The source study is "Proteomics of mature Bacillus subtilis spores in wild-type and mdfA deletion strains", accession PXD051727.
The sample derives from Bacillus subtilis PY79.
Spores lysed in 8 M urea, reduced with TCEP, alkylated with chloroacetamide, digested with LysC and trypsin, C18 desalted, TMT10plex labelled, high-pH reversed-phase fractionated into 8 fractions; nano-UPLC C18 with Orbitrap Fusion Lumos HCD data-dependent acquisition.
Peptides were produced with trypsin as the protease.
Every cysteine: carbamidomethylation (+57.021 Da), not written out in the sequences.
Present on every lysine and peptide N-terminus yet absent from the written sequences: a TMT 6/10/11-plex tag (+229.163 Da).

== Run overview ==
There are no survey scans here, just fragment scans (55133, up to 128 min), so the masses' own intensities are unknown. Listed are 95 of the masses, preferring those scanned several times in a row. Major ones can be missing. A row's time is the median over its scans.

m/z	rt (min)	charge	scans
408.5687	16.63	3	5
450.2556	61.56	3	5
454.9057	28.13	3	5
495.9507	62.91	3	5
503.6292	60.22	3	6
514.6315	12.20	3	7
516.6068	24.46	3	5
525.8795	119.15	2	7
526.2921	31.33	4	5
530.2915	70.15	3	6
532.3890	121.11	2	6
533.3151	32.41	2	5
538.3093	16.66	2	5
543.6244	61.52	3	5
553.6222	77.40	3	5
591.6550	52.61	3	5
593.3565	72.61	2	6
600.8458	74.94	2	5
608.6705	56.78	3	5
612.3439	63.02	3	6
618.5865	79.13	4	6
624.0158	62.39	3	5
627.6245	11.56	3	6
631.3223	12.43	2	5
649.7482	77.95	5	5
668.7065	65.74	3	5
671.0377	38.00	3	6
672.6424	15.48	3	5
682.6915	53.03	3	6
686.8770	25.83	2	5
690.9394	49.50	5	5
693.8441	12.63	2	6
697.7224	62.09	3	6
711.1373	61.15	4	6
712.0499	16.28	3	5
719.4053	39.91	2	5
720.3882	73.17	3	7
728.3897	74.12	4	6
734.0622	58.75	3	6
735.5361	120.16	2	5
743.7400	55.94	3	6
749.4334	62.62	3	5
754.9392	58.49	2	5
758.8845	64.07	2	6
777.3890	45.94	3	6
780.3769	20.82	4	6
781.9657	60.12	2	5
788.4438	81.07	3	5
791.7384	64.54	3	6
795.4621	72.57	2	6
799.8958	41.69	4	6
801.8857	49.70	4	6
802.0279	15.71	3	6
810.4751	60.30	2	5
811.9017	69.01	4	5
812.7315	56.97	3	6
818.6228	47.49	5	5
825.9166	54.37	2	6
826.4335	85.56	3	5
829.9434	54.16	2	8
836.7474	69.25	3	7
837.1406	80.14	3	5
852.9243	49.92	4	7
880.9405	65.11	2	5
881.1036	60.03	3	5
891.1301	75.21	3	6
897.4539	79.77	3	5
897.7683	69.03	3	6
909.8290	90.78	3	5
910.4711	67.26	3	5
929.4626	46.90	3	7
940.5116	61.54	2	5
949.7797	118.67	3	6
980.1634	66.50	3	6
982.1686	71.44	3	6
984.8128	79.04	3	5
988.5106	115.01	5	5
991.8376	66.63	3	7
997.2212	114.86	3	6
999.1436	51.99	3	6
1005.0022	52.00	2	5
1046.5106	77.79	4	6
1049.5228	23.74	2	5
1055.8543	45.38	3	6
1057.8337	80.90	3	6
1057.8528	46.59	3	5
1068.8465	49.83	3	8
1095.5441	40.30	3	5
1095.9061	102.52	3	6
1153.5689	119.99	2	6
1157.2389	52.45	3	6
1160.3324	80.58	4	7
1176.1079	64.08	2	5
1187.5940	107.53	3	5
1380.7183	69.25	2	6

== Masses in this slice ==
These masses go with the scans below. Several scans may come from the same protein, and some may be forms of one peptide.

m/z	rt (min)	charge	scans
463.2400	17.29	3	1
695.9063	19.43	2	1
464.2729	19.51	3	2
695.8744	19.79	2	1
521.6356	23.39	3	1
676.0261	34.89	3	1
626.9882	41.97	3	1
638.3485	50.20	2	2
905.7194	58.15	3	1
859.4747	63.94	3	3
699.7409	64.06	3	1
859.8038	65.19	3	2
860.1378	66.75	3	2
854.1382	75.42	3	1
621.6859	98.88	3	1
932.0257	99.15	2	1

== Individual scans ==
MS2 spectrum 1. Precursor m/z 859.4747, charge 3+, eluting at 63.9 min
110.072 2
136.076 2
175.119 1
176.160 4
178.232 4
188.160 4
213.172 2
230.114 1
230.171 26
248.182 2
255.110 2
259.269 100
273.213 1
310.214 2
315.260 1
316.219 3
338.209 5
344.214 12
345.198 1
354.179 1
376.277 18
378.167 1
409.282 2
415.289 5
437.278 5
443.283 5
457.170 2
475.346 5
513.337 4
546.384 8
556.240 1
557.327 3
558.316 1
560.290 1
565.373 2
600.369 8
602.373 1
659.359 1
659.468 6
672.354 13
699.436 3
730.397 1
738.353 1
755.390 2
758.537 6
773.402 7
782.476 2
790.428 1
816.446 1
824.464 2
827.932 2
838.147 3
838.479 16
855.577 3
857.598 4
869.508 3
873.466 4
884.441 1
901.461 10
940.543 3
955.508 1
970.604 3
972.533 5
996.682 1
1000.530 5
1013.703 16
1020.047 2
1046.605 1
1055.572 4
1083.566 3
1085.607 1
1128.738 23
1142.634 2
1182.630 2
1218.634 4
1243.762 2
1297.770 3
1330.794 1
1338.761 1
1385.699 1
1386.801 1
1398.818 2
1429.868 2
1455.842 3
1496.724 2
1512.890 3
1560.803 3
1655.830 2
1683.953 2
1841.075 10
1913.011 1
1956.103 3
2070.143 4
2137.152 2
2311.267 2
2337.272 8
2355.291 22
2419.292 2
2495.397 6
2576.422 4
Matched peaks: {"intact tag": 230.171, "a1": 316.219, "b1": 344.214, "y1": 376.277, "a2": 415.289, "b2": 443.283, "y2": 475.346, "y3": 546.384, "b3": 557.327, "y4": 659.468, "b4": 672.354, "b5-18": 755.390, "y5": 758.537, "b5": 773.402, "precursor-64(3+)": 838.147, "y6": 857.598, "a6": 873.466, "b6-17": 884.441, "b6": 901.461, "a7": 972.533, "y7-17": 996.682, "b7": 1000.530, "y7": 1013.703, "b8-64": 1083.566, "y8": 1128.738, "b9-64": 1182.630, "y9": 1243.762, "y10": 1330.794, "y11": 1429.868, "b13-64": 1655.830, "y15-64": 1841.075, "y16-64": 1956.103, "y17-64": 2070.143, "b18-64": 2137.152, "precursor": 2576.422}
Peptide call: NVNDTQVM[Oxidation]VSDDRVVIAVK
How sure: 0.99
From: Sporulation cortex protein CoxA (coxA, P94446)

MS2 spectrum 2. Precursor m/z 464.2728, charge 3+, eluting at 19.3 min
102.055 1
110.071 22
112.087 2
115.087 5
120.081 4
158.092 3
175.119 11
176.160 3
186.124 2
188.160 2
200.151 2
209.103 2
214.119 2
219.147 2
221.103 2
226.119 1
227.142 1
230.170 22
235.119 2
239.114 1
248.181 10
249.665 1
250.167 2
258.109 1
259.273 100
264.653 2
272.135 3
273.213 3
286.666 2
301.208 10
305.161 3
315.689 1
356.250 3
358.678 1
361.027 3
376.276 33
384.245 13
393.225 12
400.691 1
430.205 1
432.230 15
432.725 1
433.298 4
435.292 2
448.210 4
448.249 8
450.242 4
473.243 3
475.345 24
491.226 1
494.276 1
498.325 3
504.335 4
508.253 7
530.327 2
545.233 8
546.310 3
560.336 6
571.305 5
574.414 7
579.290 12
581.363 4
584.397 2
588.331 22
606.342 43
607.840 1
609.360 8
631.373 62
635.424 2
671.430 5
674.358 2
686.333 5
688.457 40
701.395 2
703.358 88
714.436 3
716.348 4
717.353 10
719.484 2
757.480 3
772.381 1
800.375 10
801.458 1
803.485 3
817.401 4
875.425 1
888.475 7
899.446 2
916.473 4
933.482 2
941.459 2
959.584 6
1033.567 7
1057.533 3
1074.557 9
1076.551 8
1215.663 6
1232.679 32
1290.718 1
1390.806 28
Matched peaks: {"immonium R-17": 112.087, "intact tag": 230.170, "y1": 376.276, "b5-17(2+)": 400.691, "b2": 432.230, "y2": 475.345, "a3": 560.336, "b3-17": 571.305, "y3": 574.414, "b3": 588.331, "y4-17": 671.430, "b4-17": 686.333, "y4": 688.457, "b4": 703.358, "b5-17": 800.375, "y5": 803.485, "b5": 817.401, "a6": 888.475, "b6-17": 899.446, "b6": 916.473, "y6": 959.584, "precursor": 1390.806}
Peptide call: SDRDNVVK
How sure: 0.99
From: Sporulation cortex protein CoxA (coxA, P94446)
Probable second peptide in the scan: AM[Oxidation]PQHADAFR, 3+, precursor 463.57. Ions: y1 175.119, y3 393.225, y4 508.253, y5 579.290, y6 716.348, y8 941.459

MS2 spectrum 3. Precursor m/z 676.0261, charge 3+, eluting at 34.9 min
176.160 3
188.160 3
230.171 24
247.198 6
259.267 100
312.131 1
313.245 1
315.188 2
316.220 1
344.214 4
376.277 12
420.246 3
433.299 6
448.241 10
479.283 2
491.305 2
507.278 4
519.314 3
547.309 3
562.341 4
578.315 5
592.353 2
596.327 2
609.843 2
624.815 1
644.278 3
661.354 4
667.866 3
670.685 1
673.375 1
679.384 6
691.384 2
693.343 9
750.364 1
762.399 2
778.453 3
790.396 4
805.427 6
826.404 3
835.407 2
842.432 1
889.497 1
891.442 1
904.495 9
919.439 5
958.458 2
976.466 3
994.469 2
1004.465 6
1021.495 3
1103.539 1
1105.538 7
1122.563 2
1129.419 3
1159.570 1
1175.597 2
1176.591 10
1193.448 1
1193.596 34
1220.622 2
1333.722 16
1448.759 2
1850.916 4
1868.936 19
Matched peaks: {"intact tag": 230.171, "a1": 316.220, "b1": 344.214, "y1": 376.277, "a2": 479.283, "y2": 491.305, "b2": 507.278, "b3": 578.315, "y3": 592.353, "b9(2+)": 624.815, "y4": 679.384, "b4": 693.343, "b5": 750.364, "y5": 778.453, "b7-17": 1004.465, "b7": 1021.495, "b8-17": 1103.539, "y10": 1333.722, "y11": 1448.759}
Peptide call: NYAN[Deamidated]GRDVQVSTDK
How sure: 0.99
From: Sporulation cortex protein CoxA (coxA, P94446)

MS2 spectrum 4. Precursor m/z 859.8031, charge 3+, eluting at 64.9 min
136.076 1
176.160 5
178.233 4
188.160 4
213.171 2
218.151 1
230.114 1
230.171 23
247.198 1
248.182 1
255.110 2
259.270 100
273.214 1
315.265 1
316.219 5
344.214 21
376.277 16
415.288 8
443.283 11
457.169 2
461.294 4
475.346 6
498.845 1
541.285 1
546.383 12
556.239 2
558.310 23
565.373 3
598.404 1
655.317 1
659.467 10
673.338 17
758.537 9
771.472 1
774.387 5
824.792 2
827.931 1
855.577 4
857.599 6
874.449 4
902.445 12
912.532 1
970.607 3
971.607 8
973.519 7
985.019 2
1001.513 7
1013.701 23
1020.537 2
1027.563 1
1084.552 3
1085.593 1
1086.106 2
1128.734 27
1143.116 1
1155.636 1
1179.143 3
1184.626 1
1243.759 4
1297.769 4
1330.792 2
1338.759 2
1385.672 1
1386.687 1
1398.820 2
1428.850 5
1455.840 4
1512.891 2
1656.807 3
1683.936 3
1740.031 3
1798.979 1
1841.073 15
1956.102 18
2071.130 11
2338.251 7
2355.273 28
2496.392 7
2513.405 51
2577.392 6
Compared with scan 1, the neutral mass is about 0.99 Da heavier. Shared peaks include that scan's y3, y4, y5, y6, y7, y8, y9 and y10. Shifted by that mass: scan 1's b3 to 558.310, b4 to 673.338, b5 to 774.387, b6 to 902.445, b7 to 1001.513.
Matched peaks: {"intact tag": 230.171, "a1": 316.219, "b1": 344.214, "y1": 376.277, "a2": 415.288, "b2": 443.283, "y2": 475.346, "y7-17(2+)": 498.845, "b3-17": 541.285, "y3": 546.383, "b3": 558.310, "y4": 659.467, "b4": 673.338, "y5": 758.537, "b5": 774.387, "y6": 857.599, "a6": 874.449, "b6": 902.445, "a7": 973.519, "b7": 1001.513, "y7": 1013.701, "b8-64": 1084.552, "y8": 1128.734, "y9": 1243.759, "y10": 1330.792, "b11-64": 1385.672, "b11-64+i": 1386.687, "y12-64": 1512.891, "b13-64": 1656.807, "y14-64": 1740.031, "y15-64": 1841.073, "y16-64": 1956.102, "y17-64": 2071.130, "precursor": 2577.392}
Peptide call: NVN[Deamidated]DTQVM[Oxidation]VSDDRVVIAVK
How sure: 0.99
From: Sporulation cortex protein CoxA (coxA, P94446)

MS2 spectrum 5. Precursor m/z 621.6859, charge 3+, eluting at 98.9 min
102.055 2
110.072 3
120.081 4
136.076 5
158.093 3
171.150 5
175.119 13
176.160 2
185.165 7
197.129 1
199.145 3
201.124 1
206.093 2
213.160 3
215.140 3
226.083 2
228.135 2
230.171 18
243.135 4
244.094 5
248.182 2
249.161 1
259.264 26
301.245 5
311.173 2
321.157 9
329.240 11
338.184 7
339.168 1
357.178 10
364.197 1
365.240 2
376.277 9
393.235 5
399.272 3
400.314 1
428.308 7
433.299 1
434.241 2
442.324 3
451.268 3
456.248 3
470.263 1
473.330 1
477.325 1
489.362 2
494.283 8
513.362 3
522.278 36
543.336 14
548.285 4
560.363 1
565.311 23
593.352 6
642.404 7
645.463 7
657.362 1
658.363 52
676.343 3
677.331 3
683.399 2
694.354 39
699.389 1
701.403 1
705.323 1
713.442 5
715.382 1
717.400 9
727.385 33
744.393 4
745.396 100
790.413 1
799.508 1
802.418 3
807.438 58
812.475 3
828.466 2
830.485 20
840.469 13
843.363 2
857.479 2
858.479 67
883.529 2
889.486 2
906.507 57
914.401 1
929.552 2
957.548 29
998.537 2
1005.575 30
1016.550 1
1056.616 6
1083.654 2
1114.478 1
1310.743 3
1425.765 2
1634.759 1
Matched peaks: {"immonium E": 102.055, "immonium Y": 136.076, "y1-17": 158.093, "internal VV-28": 171.150, "y1": 175.119, "internal IV-28": 185.165, "internal VV": 199.145, "internal SI": 201.124, "internal IV": 213.160, "internal IE-28": 215.140, "internal EN-18": 226.083, "internal NI": 228.135, "intact tag": 230.171, "internal IE": 243.135, "internal EN": 244.094, "a1": 301.245, "y2-17": 321.157, "b1": 329.240, "y2": 338.184, "y5-17(2+)": 339.168, "internal IEN": 357.178, "a2": 400.314, "b2": 428.308, "y3-17": 434.241, "y3": 451.268, "internal VIEN": 456.248, "internal IENI": 470.263, "y8-18(2+)": 494.283, "b3": 543.336, "y4-17": 548.285, "y4": 565.311, "b4": 658.363, "y5-18": 676.343, "y5-17": 677.331, "y5": 694.354, "a5": 717.400, "b5-18": 727.385, "b5": 745.396, "y6-17": 790.413, "y6": 807.438, "a6": 830.485, "b6-18": 840.469, "b6": 858.479, "y7-17": 889.486, "y7": 906.507, "a7": 929.552, "b7": 957.548, "y8": 1005.575, "b8": 1056.616}
Peptide call: VVDDSIVVIENIYR
How sure: 0.99
From: Swarming motility protein SwrC (swrC, O31501)

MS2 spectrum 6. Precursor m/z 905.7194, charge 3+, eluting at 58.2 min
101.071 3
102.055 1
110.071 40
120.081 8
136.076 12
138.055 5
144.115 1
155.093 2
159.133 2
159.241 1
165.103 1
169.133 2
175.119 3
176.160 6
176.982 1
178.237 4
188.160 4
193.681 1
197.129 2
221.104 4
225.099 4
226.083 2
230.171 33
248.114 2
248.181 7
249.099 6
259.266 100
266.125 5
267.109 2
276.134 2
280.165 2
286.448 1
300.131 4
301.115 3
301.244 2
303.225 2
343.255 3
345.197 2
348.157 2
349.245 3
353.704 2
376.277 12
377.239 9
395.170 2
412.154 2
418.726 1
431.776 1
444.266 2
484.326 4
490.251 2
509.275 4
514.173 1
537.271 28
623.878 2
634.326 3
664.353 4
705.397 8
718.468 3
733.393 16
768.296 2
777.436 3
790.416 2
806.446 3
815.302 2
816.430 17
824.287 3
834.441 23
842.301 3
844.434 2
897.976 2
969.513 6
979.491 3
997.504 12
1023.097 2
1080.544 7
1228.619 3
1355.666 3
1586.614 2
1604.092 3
Matched peaks: {"immonium Q": 101.071, "immonium E": 102.055, "immonium H": 110.071, "immonium F": 120.081, "immonium Y": 136.076, "intact tag": 230.171, "y3-18": 301.115, "a1": 349.245, "b1": 377.239, "internal EHQ": 395.170, "internal TYM[Oxidation]": 412.154, "a2": 509.275, "b2": 537.271, "b3": 634.326, "a4": 705.397, "b4": 733.393, "a5": 806.446, "b5-18": 816.430, "b5": 834.441, "a6": 969.513, "b6-18": 979.491, "b6": 997.504, "b7-64": 1080.544, "b9-64": 1355.666}
Peptide call: FCPVTYM[Oxidation]FQHSDSGNNEHQN[Deamidated]G
How sure: 0.25
Runners-up: FCPVTYM[Oxidation]FQHSDSGNN[Deamidated]EHQNG (0.15); FCPVTYM[Oxidation]FQHSDSGN[Deamidated]NEHQNG (0.15); FCPVTYM[Oxidation]FQHSDSGNNEHQNG via the M+1 peak (0.05)
From: Uncharacterized membrane protein YezF (yezF, C0H3X3), if the peptide is right

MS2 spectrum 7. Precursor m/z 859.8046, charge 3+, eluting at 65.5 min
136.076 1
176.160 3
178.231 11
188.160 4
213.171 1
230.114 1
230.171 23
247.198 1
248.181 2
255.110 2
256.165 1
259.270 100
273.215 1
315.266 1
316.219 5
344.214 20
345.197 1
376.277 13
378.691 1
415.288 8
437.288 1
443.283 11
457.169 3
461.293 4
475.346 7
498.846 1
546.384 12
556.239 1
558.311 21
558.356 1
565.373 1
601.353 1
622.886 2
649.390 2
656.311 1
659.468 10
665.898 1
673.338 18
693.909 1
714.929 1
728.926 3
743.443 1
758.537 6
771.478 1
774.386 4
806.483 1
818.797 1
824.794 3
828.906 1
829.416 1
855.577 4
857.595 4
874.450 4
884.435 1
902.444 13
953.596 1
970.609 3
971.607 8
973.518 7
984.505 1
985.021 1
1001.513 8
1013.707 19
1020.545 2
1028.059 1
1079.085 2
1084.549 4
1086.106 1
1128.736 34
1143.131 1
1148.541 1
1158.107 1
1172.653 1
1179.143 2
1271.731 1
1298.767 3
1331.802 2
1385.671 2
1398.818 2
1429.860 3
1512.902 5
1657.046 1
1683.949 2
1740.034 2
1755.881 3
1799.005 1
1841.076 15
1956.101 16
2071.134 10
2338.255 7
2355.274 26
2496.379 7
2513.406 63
Same precursor as scan 4. Recurring here: that scan's b7, y1, y2, y3, y4, y5, y7 and y8.
Matched peaks: {"intact tag": 230.171, "a1": 316.219, "b1": 344.214, "y1": 376.277, "a2": 415.288, "b2": 443.283, "y2": 475.346, "y7-17(2+)": 498.846, "y3": 546.384, "b3": 558.311, "b4-17": 656.311, "y4": 659.468, "y10(2+)": 665.898, "b4": 673.338, "y5": 758.537, "b5": 774.386, "a6": 874.450, "b6-18": 884.435, "b6": 902.444, "a7": 973.518, "b7": 1001.513, "y7": 1013.707, "b8-64": 1084.549, "y8": 1128.736, "b8": 1148.541, "b11-64": 1385.671, "y11": 1429.860, "y12-64": 1512.902, "y14-64": 1740.034, "b14-64": 1755.881, "y15-64": 1841.076, "y16-64": 1956.101, "y17-64": 2071.134}
Peptide call: NVN[Deamidated]DTQVM[Oxidation]VSDDRVVIAVK
How sure: 0.99
From: Sporulation cortex protein CoxA (coxA, P94446)

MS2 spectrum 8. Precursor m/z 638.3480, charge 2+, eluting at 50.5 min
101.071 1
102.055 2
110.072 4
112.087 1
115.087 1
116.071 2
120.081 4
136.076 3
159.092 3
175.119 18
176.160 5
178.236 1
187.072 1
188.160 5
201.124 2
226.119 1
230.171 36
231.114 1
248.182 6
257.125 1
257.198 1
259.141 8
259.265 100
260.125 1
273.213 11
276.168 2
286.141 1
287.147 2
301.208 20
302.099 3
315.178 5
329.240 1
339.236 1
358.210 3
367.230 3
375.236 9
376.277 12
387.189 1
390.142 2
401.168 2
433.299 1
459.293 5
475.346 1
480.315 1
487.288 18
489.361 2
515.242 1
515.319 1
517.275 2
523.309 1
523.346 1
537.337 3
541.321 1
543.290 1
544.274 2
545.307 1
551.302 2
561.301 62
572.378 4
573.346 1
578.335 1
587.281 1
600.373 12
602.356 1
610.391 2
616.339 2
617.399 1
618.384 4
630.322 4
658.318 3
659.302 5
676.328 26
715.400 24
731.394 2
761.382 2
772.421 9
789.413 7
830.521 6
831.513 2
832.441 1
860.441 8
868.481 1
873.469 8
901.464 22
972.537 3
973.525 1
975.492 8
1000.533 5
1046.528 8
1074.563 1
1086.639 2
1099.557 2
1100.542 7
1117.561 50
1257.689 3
Matched peaks: {"immonium Q": 101.071, "immonium E": 102.055, "immonium R-17": 112.087, "immonium W": 159.092, "y1": 175.119, "intact tag": 230.171, "b2": 515.319, "y4": 545.307, "b3": 602.356, "b4": 731.394, "y6": 761.382, "a5": 832.441, "b5": 860.441, "b6": 973.525}
Peptide call: WVSEELQR
How sure: 0.90
From: CCA-adding enzyme (cca, A0AAP1E861)

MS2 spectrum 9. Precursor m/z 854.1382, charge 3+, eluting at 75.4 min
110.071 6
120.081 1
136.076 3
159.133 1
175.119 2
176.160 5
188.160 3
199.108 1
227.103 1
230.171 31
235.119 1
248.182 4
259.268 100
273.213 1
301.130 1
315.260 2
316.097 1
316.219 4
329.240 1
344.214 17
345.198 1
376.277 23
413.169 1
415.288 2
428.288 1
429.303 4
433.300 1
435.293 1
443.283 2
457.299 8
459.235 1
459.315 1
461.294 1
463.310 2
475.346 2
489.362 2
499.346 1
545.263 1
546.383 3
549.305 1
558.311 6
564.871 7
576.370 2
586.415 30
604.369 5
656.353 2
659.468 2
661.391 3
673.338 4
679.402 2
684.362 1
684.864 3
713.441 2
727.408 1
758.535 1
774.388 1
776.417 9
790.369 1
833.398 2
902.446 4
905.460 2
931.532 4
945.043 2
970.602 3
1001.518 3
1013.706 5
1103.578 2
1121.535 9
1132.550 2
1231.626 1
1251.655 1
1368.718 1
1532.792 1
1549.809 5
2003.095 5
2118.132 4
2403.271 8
Compared with scan 1, the neutral mass is about 16.01 Da lighter. The peaks in common include scan 1's b1, b2, y1, y2, y3, y4, y5 and y7.
Matched peaks: {"intact tag": 230.171, "a1": 316.219, "b1": 344.214, "y1": 376.277, "a2": 415.288, "y6(2+)": 429.303, "b2": 443.283, "y2": 475.346, "y3": 546.383, "y8(2+)": 564.871, "y4": 659.468, "y5": 758.535, "y15(2+)": 945.043, "y7": 1013.706, "y17": 2118.132}
Peptide call: NVNDTQVMVSDDRVVIAVK
How sure: 0.90
From: Sporulation cortex protein CoxA (coxA, P94446)

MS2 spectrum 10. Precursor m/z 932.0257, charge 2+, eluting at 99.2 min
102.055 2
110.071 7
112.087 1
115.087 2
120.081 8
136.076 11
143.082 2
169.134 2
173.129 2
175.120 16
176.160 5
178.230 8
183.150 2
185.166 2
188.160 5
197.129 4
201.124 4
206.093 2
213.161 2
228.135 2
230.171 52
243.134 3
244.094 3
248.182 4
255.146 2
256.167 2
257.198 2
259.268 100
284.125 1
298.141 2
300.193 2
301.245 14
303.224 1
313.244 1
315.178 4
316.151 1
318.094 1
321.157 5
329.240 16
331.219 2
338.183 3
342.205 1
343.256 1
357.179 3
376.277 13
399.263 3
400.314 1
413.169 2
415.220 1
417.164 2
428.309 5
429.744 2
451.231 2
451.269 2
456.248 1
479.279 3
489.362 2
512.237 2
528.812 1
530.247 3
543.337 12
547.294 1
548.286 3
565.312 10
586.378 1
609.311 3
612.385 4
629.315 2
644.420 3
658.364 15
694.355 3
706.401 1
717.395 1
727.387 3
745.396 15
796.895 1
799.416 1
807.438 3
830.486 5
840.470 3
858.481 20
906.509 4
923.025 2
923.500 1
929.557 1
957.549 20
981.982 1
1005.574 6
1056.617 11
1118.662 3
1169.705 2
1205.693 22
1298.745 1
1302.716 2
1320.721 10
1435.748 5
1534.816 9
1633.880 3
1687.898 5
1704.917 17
Same neutral mass as scan 5, at another charge and at about the same time. Recurring here: that scan's y1, y2, y3, y4, y5, y6, y7 and y8.
Matched peaks: {"immonium E": 102.055, "immonium R-17": 112.087, "immonium Y": 136.076, "internal SI-28": 173.129, "y1": 175.120, "internal IV-28": 185.166, "internal SI": 201.124, "internal IV": 213.161, "internal NI": 228.135, "intact tag": 230.171, "internal IE": 243.134, "internal EN": 244.094, "internal DSI-18": 298.141, "internal SIV": 300.193, "a1": 301.245, "internal DSI": 316.151, "internal DDS": 318.094, "y2-17": 321.157, "b1": 329.240, "y2": 338.183, "internal VIE": 342.205, "internal IEN": 357.179, "internal SIVV": 399.263, "a2": 400.314, "internal DSIV": 415.220, "internal VDDS": 417.164, "b2": 428.309, "y3": 451.269, "internal VIEN": 456.248, "b3": 543.337, "y4-17": 548.286, "y4": 565.312, "b4": 658.364, "y5": 694.355, "b5-18": 727.387, "b5": 745.396, "y6": 807.438, "a6": 830.486, "b6-18": 840.470, "b6": 858.481, "y7": 906.509, "precursor-18(2+)": 923.025, "a7": 929.557, "b7": 957.549, "y8": 1005.574, "b8": 1056.617, "y9": 1118.662, "b9": 1169.705, "y10": 1205.693, "b10": 1298.745, "y11-18": 1302.716, "y11": 1320.721, "y12": 1435.748, "y13": 1534.816}
Peptide call: VVDDSIVVIENIYR
How sure: 0.99
From: Swarming motility protein SwrC (swrC, O31501)

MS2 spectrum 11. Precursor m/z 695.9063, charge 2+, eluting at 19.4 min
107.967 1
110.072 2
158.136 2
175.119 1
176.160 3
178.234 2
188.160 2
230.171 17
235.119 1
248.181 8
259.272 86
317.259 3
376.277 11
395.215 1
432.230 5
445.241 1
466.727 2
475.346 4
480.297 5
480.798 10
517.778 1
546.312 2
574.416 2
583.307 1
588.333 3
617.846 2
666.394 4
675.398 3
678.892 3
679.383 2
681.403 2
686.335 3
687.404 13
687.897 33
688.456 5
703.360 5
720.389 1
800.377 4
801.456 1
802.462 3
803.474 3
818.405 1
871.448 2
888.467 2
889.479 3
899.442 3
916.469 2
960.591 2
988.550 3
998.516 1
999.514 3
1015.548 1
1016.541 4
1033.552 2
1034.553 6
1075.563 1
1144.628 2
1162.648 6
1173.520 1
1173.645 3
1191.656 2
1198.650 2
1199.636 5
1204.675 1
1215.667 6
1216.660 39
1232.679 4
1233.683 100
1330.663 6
Same neutral mass as scan 2, at another charge and at about the same time. Recurring here: that scan's b2, b3, b4, b6, y1, y2, y3 and y4.
Matched peaks: {"intact tag": 230.171, "y1": 376.277, "b2": 432.230, "y2": 475.346, "y6(2+)": 480.297, "y3": 574.416, "b3": 588.333, "b4-17": 686.335, "y4": 688.456, "b4": 703.360, "b5-17": 800.377, "b6-17": 899.442, "b6": 916.469, "b7-17": 998.516, "b7": 1015.548}
Peptide call: SDRDNVVK
How sure: 0.90
From: Sporulation cortex protein CoxA (coxA, P94446)

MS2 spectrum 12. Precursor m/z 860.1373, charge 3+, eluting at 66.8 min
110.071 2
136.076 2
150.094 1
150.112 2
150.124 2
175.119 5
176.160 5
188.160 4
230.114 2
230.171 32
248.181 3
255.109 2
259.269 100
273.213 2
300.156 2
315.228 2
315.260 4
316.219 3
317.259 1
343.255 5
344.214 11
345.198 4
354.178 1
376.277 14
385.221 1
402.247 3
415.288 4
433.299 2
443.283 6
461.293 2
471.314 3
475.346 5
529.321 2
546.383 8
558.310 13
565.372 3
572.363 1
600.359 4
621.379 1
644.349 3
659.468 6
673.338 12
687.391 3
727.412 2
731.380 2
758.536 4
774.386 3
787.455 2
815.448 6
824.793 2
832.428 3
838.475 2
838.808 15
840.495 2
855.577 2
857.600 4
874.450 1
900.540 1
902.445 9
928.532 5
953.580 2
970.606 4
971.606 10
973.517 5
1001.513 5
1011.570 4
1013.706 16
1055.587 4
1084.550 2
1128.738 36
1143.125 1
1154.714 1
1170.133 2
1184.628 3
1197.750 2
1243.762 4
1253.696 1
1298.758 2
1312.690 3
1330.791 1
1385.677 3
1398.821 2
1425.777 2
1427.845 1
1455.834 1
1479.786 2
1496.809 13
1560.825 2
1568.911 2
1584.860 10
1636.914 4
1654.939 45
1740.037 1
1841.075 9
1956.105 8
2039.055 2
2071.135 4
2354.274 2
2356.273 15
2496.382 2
Matched peaks: {"intact tag": 230.171, "a1": 316.219, "b1": 344.214, "y1": 376.277, "a2": 415.288, "b2": 443.283, "y2": 475.346, "y3": 546.383, "b3": 558.310, "y4": 659.468, "b4": 673.338, "y5": 758.536, "b5": 774.386, "precursor-64(3+)": 838.475, "precursor-64(3+)+i": 838.808, "y6": 857.600, "a6": 874.450, "b6": 902.445, "a7": 973.517, "b7": 1001.513, "y7": 1013.706, "b8-64": 1084.550, "y8": 1128.738, "y9": 1243.762, "y10": 1330.791, "b11-64": 1385.677, "y14-64": 1740.037, "y15-64": 1841.075, "y16-64": 1956.105, "b17-64": 2039.055, "y17-64": 2071.135}
Peptide call: NVN[Deamidated]DTQVM[Oxidation]VSDDRVVIAVK via the M+1 peak
How sure: 0.90
From: Sporulation cortex protein CoxA (coxA, P94446)

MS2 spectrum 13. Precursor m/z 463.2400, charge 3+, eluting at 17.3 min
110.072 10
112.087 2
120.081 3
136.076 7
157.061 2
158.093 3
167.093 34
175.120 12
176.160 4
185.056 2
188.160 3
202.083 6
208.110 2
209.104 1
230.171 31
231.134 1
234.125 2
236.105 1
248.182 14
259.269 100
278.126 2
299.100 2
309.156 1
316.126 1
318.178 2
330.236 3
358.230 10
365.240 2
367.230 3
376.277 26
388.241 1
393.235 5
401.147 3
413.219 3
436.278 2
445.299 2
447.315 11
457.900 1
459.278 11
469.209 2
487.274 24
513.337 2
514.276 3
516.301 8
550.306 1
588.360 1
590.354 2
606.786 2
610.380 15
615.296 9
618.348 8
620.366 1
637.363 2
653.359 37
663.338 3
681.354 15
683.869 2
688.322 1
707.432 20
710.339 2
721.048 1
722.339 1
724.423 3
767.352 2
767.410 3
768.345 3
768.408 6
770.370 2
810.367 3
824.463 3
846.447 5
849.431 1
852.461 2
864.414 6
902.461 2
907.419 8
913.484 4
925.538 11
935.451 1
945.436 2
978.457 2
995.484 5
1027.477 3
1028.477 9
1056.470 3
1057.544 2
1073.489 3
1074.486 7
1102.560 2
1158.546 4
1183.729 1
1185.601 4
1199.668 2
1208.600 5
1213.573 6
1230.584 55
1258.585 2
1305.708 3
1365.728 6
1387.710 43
Matched peaks: -
Peptide call: no peptide assigned

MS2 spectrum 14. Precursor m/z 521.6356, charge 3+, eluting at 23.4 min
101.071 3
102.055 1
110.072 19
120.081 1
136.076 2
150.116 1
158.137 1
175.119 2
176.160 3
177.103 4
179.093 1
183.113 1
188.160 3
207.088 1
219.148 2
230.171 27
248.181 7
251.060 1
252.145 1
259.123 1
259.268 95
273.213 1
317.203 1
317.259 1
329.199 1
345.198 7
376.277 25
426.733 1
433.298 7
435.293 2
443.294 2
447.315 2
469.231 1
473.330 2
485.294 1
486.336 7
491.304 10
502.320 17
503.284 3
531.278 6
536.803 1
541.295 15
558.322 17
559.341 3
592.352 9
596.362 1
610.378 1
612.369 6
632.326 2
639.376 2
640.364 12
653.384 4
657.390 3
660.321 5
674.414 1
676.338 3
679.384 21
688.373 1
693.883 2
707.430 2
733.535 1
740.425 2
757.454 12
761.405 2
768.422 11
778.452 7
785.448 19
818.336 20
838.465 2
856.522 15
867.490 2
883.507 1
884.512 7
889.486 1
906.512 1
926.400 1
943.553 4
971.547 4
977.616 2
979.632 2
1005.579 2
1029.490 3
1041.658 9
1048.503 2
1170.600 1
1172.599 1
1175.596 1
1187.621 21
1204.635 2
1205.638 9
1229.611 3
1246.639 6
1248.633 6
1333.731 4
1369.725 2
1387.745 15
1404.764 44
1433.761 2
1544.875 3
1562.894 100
Compared with scan 3, the neutral mass is about 463.17 Da lighter. Recurring here: scan 3's y1, y2, y3, y4 and y5. Shifted by that mass: that scan's b7 to 558.322 (b3 here).
Matched peaks: {"immonium Q": 101.071, "intact tag": 230.171, "b4(2+)": 329.199, "y1": 376.277, "b2": 443.294, "y2": 491.304, "b8(2+)": 536.803, "b3-17": 541.295, "b3": 558.322, "y3": 592.352, "b4-18": 639.376, "b4-17": 640.364, "b4": 657.390, "y4": 679.384, "a5": 757.454, "b5-17": 768.422, "y5": 778.452, "b5": 785.448, "a6": 856.522, "b6-17": 867.490, "b6": 884.512, "y6-17": 889.486, "y6": 906.512, "a7": 943.553, "b7": 971.547, "y7": 1005.579, "b9-17": 1170.600, "b9": 1187.621, "precursor": 1562.894}
Peptide call: GRDVQVSTDK
How sure: 0.99
From: Sporulation cortex protein CoxA (coxA, P94446)

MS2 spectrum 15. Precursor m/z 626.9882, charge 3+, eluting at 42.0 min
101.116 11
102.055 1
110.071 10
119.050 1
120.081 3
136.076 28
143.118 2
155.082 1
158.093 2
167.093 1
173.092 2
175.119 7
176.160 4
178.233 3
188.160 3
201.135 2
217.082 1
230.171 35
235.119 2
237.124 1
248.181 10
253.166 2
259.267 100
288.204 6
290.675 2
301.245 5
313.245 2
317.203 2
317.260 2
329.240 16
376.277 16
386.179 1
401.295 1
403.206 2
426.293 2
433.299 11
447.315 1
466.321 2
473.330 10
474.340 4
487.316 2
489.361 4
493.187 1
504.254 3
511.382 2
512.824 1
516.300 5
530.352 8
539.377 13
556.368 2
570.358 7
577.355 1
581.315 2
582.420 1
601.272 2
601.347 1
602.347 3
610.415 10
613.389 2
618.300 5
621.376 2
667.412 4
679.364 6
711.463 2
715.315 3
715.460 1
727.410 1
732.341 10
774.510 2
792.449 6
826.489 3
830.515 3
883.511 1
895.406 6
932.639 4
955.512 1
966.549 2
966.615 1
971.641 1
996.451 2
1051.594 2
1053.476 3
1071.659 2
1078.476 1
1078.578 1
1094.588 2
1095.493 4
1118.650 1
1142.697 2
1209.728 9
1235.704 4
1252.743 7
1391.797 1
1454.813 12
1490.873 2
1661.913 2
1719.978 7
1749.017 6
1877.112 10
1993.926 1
Matched peaks: {"immonium Y": 136.076, "y1-17": 158.093, "y1": 175.119, "intact tag": 230.171, "a1": 301.245, "b1": 329.240, "y3-17": 386.179, "y3": 403.206, "b2": 426.293, "y4": 504.254, "a3": 511.382, "b3": 539.377, "a4": 582.420, "y5-17": 601.272, "b4": 610.415, "y5": 618.300, "b5": 711.463, "y6-17": 715.315, "y6": 732.341, "b6": 826.489, "b7": 883.511, "y7": 895.406, "b8-18": 966.549, "y8": 996.451, "y9": 1053.476}
Peptide call: VPLATDGTYNNTNNR
How sure: 0.99
From: Sporulation cortex protein CoxA (coxA, P94446)

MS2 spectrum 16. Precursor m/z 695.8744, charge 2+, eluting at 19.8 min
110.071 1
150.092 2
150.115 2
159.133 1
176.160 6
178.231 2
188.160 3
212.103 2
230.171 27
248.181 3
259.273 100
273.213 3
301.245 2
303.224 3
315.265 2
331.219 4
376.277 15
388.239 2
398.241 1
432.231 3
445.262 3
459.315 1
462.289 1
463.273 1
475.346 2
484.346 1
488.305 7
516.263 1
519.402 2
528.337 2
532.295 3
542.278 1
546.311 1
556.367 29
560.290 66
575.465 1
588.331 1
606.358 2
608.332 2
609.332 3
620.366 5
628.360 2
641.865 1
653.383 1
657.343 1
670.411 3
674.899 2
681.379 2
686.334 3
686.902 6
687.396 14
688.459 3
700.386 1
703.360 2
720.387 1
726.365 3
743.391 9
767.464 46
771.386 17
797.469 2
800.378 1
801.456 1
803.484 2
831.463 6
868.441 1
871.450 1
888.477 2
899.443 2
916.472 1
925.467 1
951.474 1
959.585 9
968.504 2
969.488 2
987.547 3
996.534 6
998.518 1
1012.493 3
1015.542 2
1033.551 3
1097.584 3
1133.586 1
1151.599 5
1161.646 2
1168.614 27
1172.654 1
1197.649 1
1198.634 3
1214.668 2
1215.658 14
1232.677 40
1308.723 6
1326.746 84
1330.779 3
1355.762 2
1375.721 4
Matched peaks: {"intact tag": 230.171, "a1": 303.224, "b1": 331.219, "y1": 376.277, "b2": 388.239, "b3": 445.262, "y2-64": 459.315, "a4": 532.295, "b4-18": 542.278, "y3-64": 556.367, "b4": 560.290, "y3": 620.366, "b5": 657.343, "y4-64": 670.411, "a6": 743.391, "y5-64": 767.464, "b6": 771.386, "y5": 831.463, "b7": 868.441, "b8-64": 951.474, "y8-64": 996.534}
Peptide call: TGGDPNPM[Oxidation]K
How sure: 0.99
From: Uncharacterized protein YqhG (yqhG, P54508)
Probable second peptide in the scan: SDRDNVVK, 2+, precursor 695.91. Ions: b2 432.231, y2 475.346, b3 588.331, y4 688.459, b4 703.360, y5 803.484, b6 916.472, y6 959.585, b7 1015.542

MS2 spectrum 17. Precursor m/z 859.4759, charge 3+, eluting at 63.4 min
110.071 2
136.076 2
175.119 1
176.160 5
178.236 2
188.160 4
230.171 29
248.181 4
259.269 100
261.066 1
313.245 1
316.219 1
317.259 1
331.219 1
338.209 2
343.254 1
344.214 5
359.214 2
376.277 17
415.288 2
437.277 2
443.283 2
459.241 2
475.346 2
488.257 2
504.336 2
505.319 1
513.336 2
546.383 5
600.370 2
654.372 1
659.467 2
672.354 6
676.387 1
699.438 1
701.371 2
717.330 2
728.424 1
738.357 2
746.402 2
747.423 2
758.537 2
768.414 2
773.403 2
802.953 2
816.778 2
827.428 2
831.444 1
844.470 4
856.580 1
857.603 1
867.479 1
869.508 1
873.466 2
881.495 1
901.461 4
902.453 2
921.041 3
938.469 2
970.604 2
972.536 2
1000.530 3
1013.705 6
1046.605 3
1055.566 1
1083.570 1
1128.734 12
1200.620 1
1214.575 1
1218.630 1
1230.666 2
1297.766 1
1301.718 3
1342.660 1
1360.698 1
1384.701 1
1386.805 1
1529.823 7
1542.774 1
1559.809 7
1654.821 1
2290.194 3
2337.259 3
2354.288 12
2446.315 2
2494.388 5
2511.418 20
The same precursor as scan 1. Shared peaks include that scan's y1, y2, y3, y4, y5, y6, y7 and y8.
Matched peaks: {"intact tag": 230.171, "a1": 316.219, "b1": 344.214, "y1": 376.277, "a2": 415.288, "b2": 443.283, "y2": 475.346, "y3": 546.383, "y4": 659.467, "b4": 672.354, "y5": 758.537, "b5": 773.403, "y6": 857.603, "a6": 873.466, "b6": 901.461, "a7": 972.536, "b7": 1000.530, "y7": 1013.705, "b8-64": 1083.570, "y8": 1128.734, "b11-64": 1384.701}
Peptide call: NVNDTQVM[Oxidation]VSDDRVVIAVK
How sure: 0.99
From: Sporulation cortex protein CoxA (coxA, P94446)

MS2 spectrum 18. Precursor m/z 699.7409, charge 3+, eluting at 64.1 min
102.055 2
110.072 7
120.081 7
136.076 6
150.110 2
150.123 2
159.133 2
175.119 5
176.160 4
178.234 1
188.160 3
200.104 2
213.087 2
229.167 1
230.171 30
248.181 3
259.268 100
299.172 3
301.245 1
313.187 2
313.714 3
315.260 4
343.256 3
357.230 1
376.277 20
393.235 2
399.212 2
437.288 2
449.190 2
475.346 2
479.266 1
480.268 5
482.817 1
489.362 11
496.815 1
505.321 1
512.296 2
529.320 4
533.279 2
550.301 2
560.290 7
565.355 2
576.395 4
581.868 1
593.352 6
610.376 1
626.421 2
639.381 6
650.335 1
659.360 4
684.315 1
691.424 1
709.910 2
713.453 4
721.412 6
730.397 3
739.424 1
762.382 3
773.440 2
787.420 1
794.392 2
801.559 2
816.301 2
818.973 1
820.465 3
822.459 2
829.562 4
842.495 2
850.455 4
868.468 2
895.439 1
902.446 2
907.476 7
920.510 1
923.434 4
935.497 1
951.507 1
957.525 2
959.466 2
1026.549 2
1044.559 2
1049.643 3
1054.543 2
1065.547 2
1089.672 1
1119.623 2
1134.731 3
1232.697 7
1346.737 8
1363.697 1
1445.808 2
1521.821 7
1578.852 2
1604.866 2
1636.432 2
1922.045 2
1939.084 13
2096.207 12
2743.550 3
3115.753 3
Matched peaks: {"immonium E": 102.055, "immonium Y": 136.076, "intact tag": 230.171, "a1": 315.260, "b1": 343.256, "y1": 376.277, "y2": 475.346, "b4(2+)": 496.815, "y3": 576.395, "b6(2+)": 581.868, "b7(2+)": 639.381, "y4": 691.424, "a3": 801.559, "y5": 820.465, "b3": 829.562, "y6": 935.497, "b5": 1049.643, "b9": 1521.821, "b10-18": 1604.866}
Peptide call: LKEYGLDEDTVK
How sure: 0.99
From: Swarming motility protein SwrC (swrC, O31501)

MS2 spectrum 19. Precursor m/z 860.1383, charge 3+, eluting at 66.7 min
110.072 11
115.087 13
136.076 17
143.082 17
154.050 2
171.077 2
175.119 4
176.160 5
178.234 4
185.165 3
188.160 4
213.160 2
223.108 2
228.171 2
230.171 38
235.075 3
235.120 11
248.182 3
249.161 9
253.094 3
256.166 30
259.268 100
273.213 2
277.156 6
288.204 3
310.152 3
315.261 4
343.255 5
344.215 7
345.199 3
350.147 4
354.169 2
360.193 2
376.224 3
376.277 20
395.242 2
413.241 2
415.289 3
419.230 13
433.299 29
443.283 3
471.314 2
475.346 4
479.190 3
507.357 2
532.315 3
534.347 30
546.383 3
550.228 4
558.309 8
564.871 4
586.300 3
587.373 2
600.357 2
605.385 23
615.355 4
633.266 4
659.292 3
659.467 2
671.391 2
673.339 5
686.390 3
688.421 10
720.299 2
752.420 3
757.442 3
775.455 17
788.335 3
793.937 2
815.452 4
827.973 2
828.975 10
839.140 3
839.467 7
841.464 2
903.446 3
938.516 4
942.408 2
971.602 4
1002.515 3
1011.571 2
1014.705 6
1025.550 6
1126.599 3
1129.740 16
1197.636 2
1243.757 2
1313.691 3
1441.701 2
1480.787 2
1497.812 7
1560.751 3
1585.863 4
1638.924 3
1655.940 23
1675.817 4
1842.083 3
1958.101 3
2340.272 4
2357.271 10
Matched peaks: {"intact tag": 230.171, "b1": 344.215, "y1": 376.277, "a2": 415.289, "b2": 443.283, "y2": 475.346, "y7(2+)": 507.357, "y3": 546.383, "b3": 558.309, "y8(2+)": 564.871, "y4": 659.467, "b4": 673.339, "y9": 1243.757}
Peptide call: NVN[Deamidated]DTQVM[Oxidation]VSDDRVVIAVK via the M+1 peak
How sure: 0.85
From: Sporulation cortex protein CoxA (coxA, P94446)

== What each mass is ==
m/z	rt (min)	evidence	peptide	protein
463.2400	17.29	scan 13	no label	-
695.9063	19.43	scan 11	SDRDNVVK	coxA
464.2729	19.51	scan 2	SDRDNVVK	coxA
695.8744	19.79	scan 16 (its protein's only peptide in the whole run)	TGGDPNPM[Oxidation]K	yqhG (rests on one peptide)
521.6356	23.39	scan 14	GRDVQVSTDK	coxA
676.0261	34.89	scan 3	NYAN[Deamidated]GRDVQVSTDK	coxA
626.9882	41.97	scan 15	VPLATDGTYNNTNNR	coxA
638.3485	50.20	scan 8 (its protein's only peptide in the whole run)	WVSEELQR	cca (rests on one peptide)
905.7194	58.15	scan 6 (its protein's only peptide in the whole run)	FCPVTYM[Oxidation]FQHSDSGNNEHQN[Deamidated]G (only a guess)	yezF, if the peptide is right (rests on one peptide)
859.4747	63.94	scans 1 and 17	NVNDTQVM[Oxidation]VSDDRVVIAVK	coxA
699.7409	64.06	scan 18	LKEYGLDEDTVK	swrC
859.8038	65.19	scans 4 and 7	NVN[Deamidated]DTQVM[Oxidation]VSDDRVVIAVK	coxA
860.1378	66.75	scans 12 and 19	NVN[Deamidated]DTQVM[Oxidation]VSDDRVVIAVK via the M+1 peak	coxA
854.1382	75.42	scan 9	NVNDTQVMVSDDRVVIAVK	coxA
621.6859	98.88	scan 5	VVDDSIVVIENIYR	swrC
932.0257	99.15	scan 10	VVDDSIVVIENIYR	swrC

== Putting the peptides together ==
- Scans 1, 2, 3, 4, 7, 9, 11, 12, 14, 15, 17 and 19: 5 peptides of Sporulation cortex protein CoxA (coxA, P94446). These scans cover residues 90-104, 136-154, 162-169 and 173-186 of its 198 residues.
- Scans 5, 10 and 18: 2 peptides of Swarming motility protein SwrC (swrC, O31501). These scans cover residues 192-203 and 431-444 of its 1052 residues.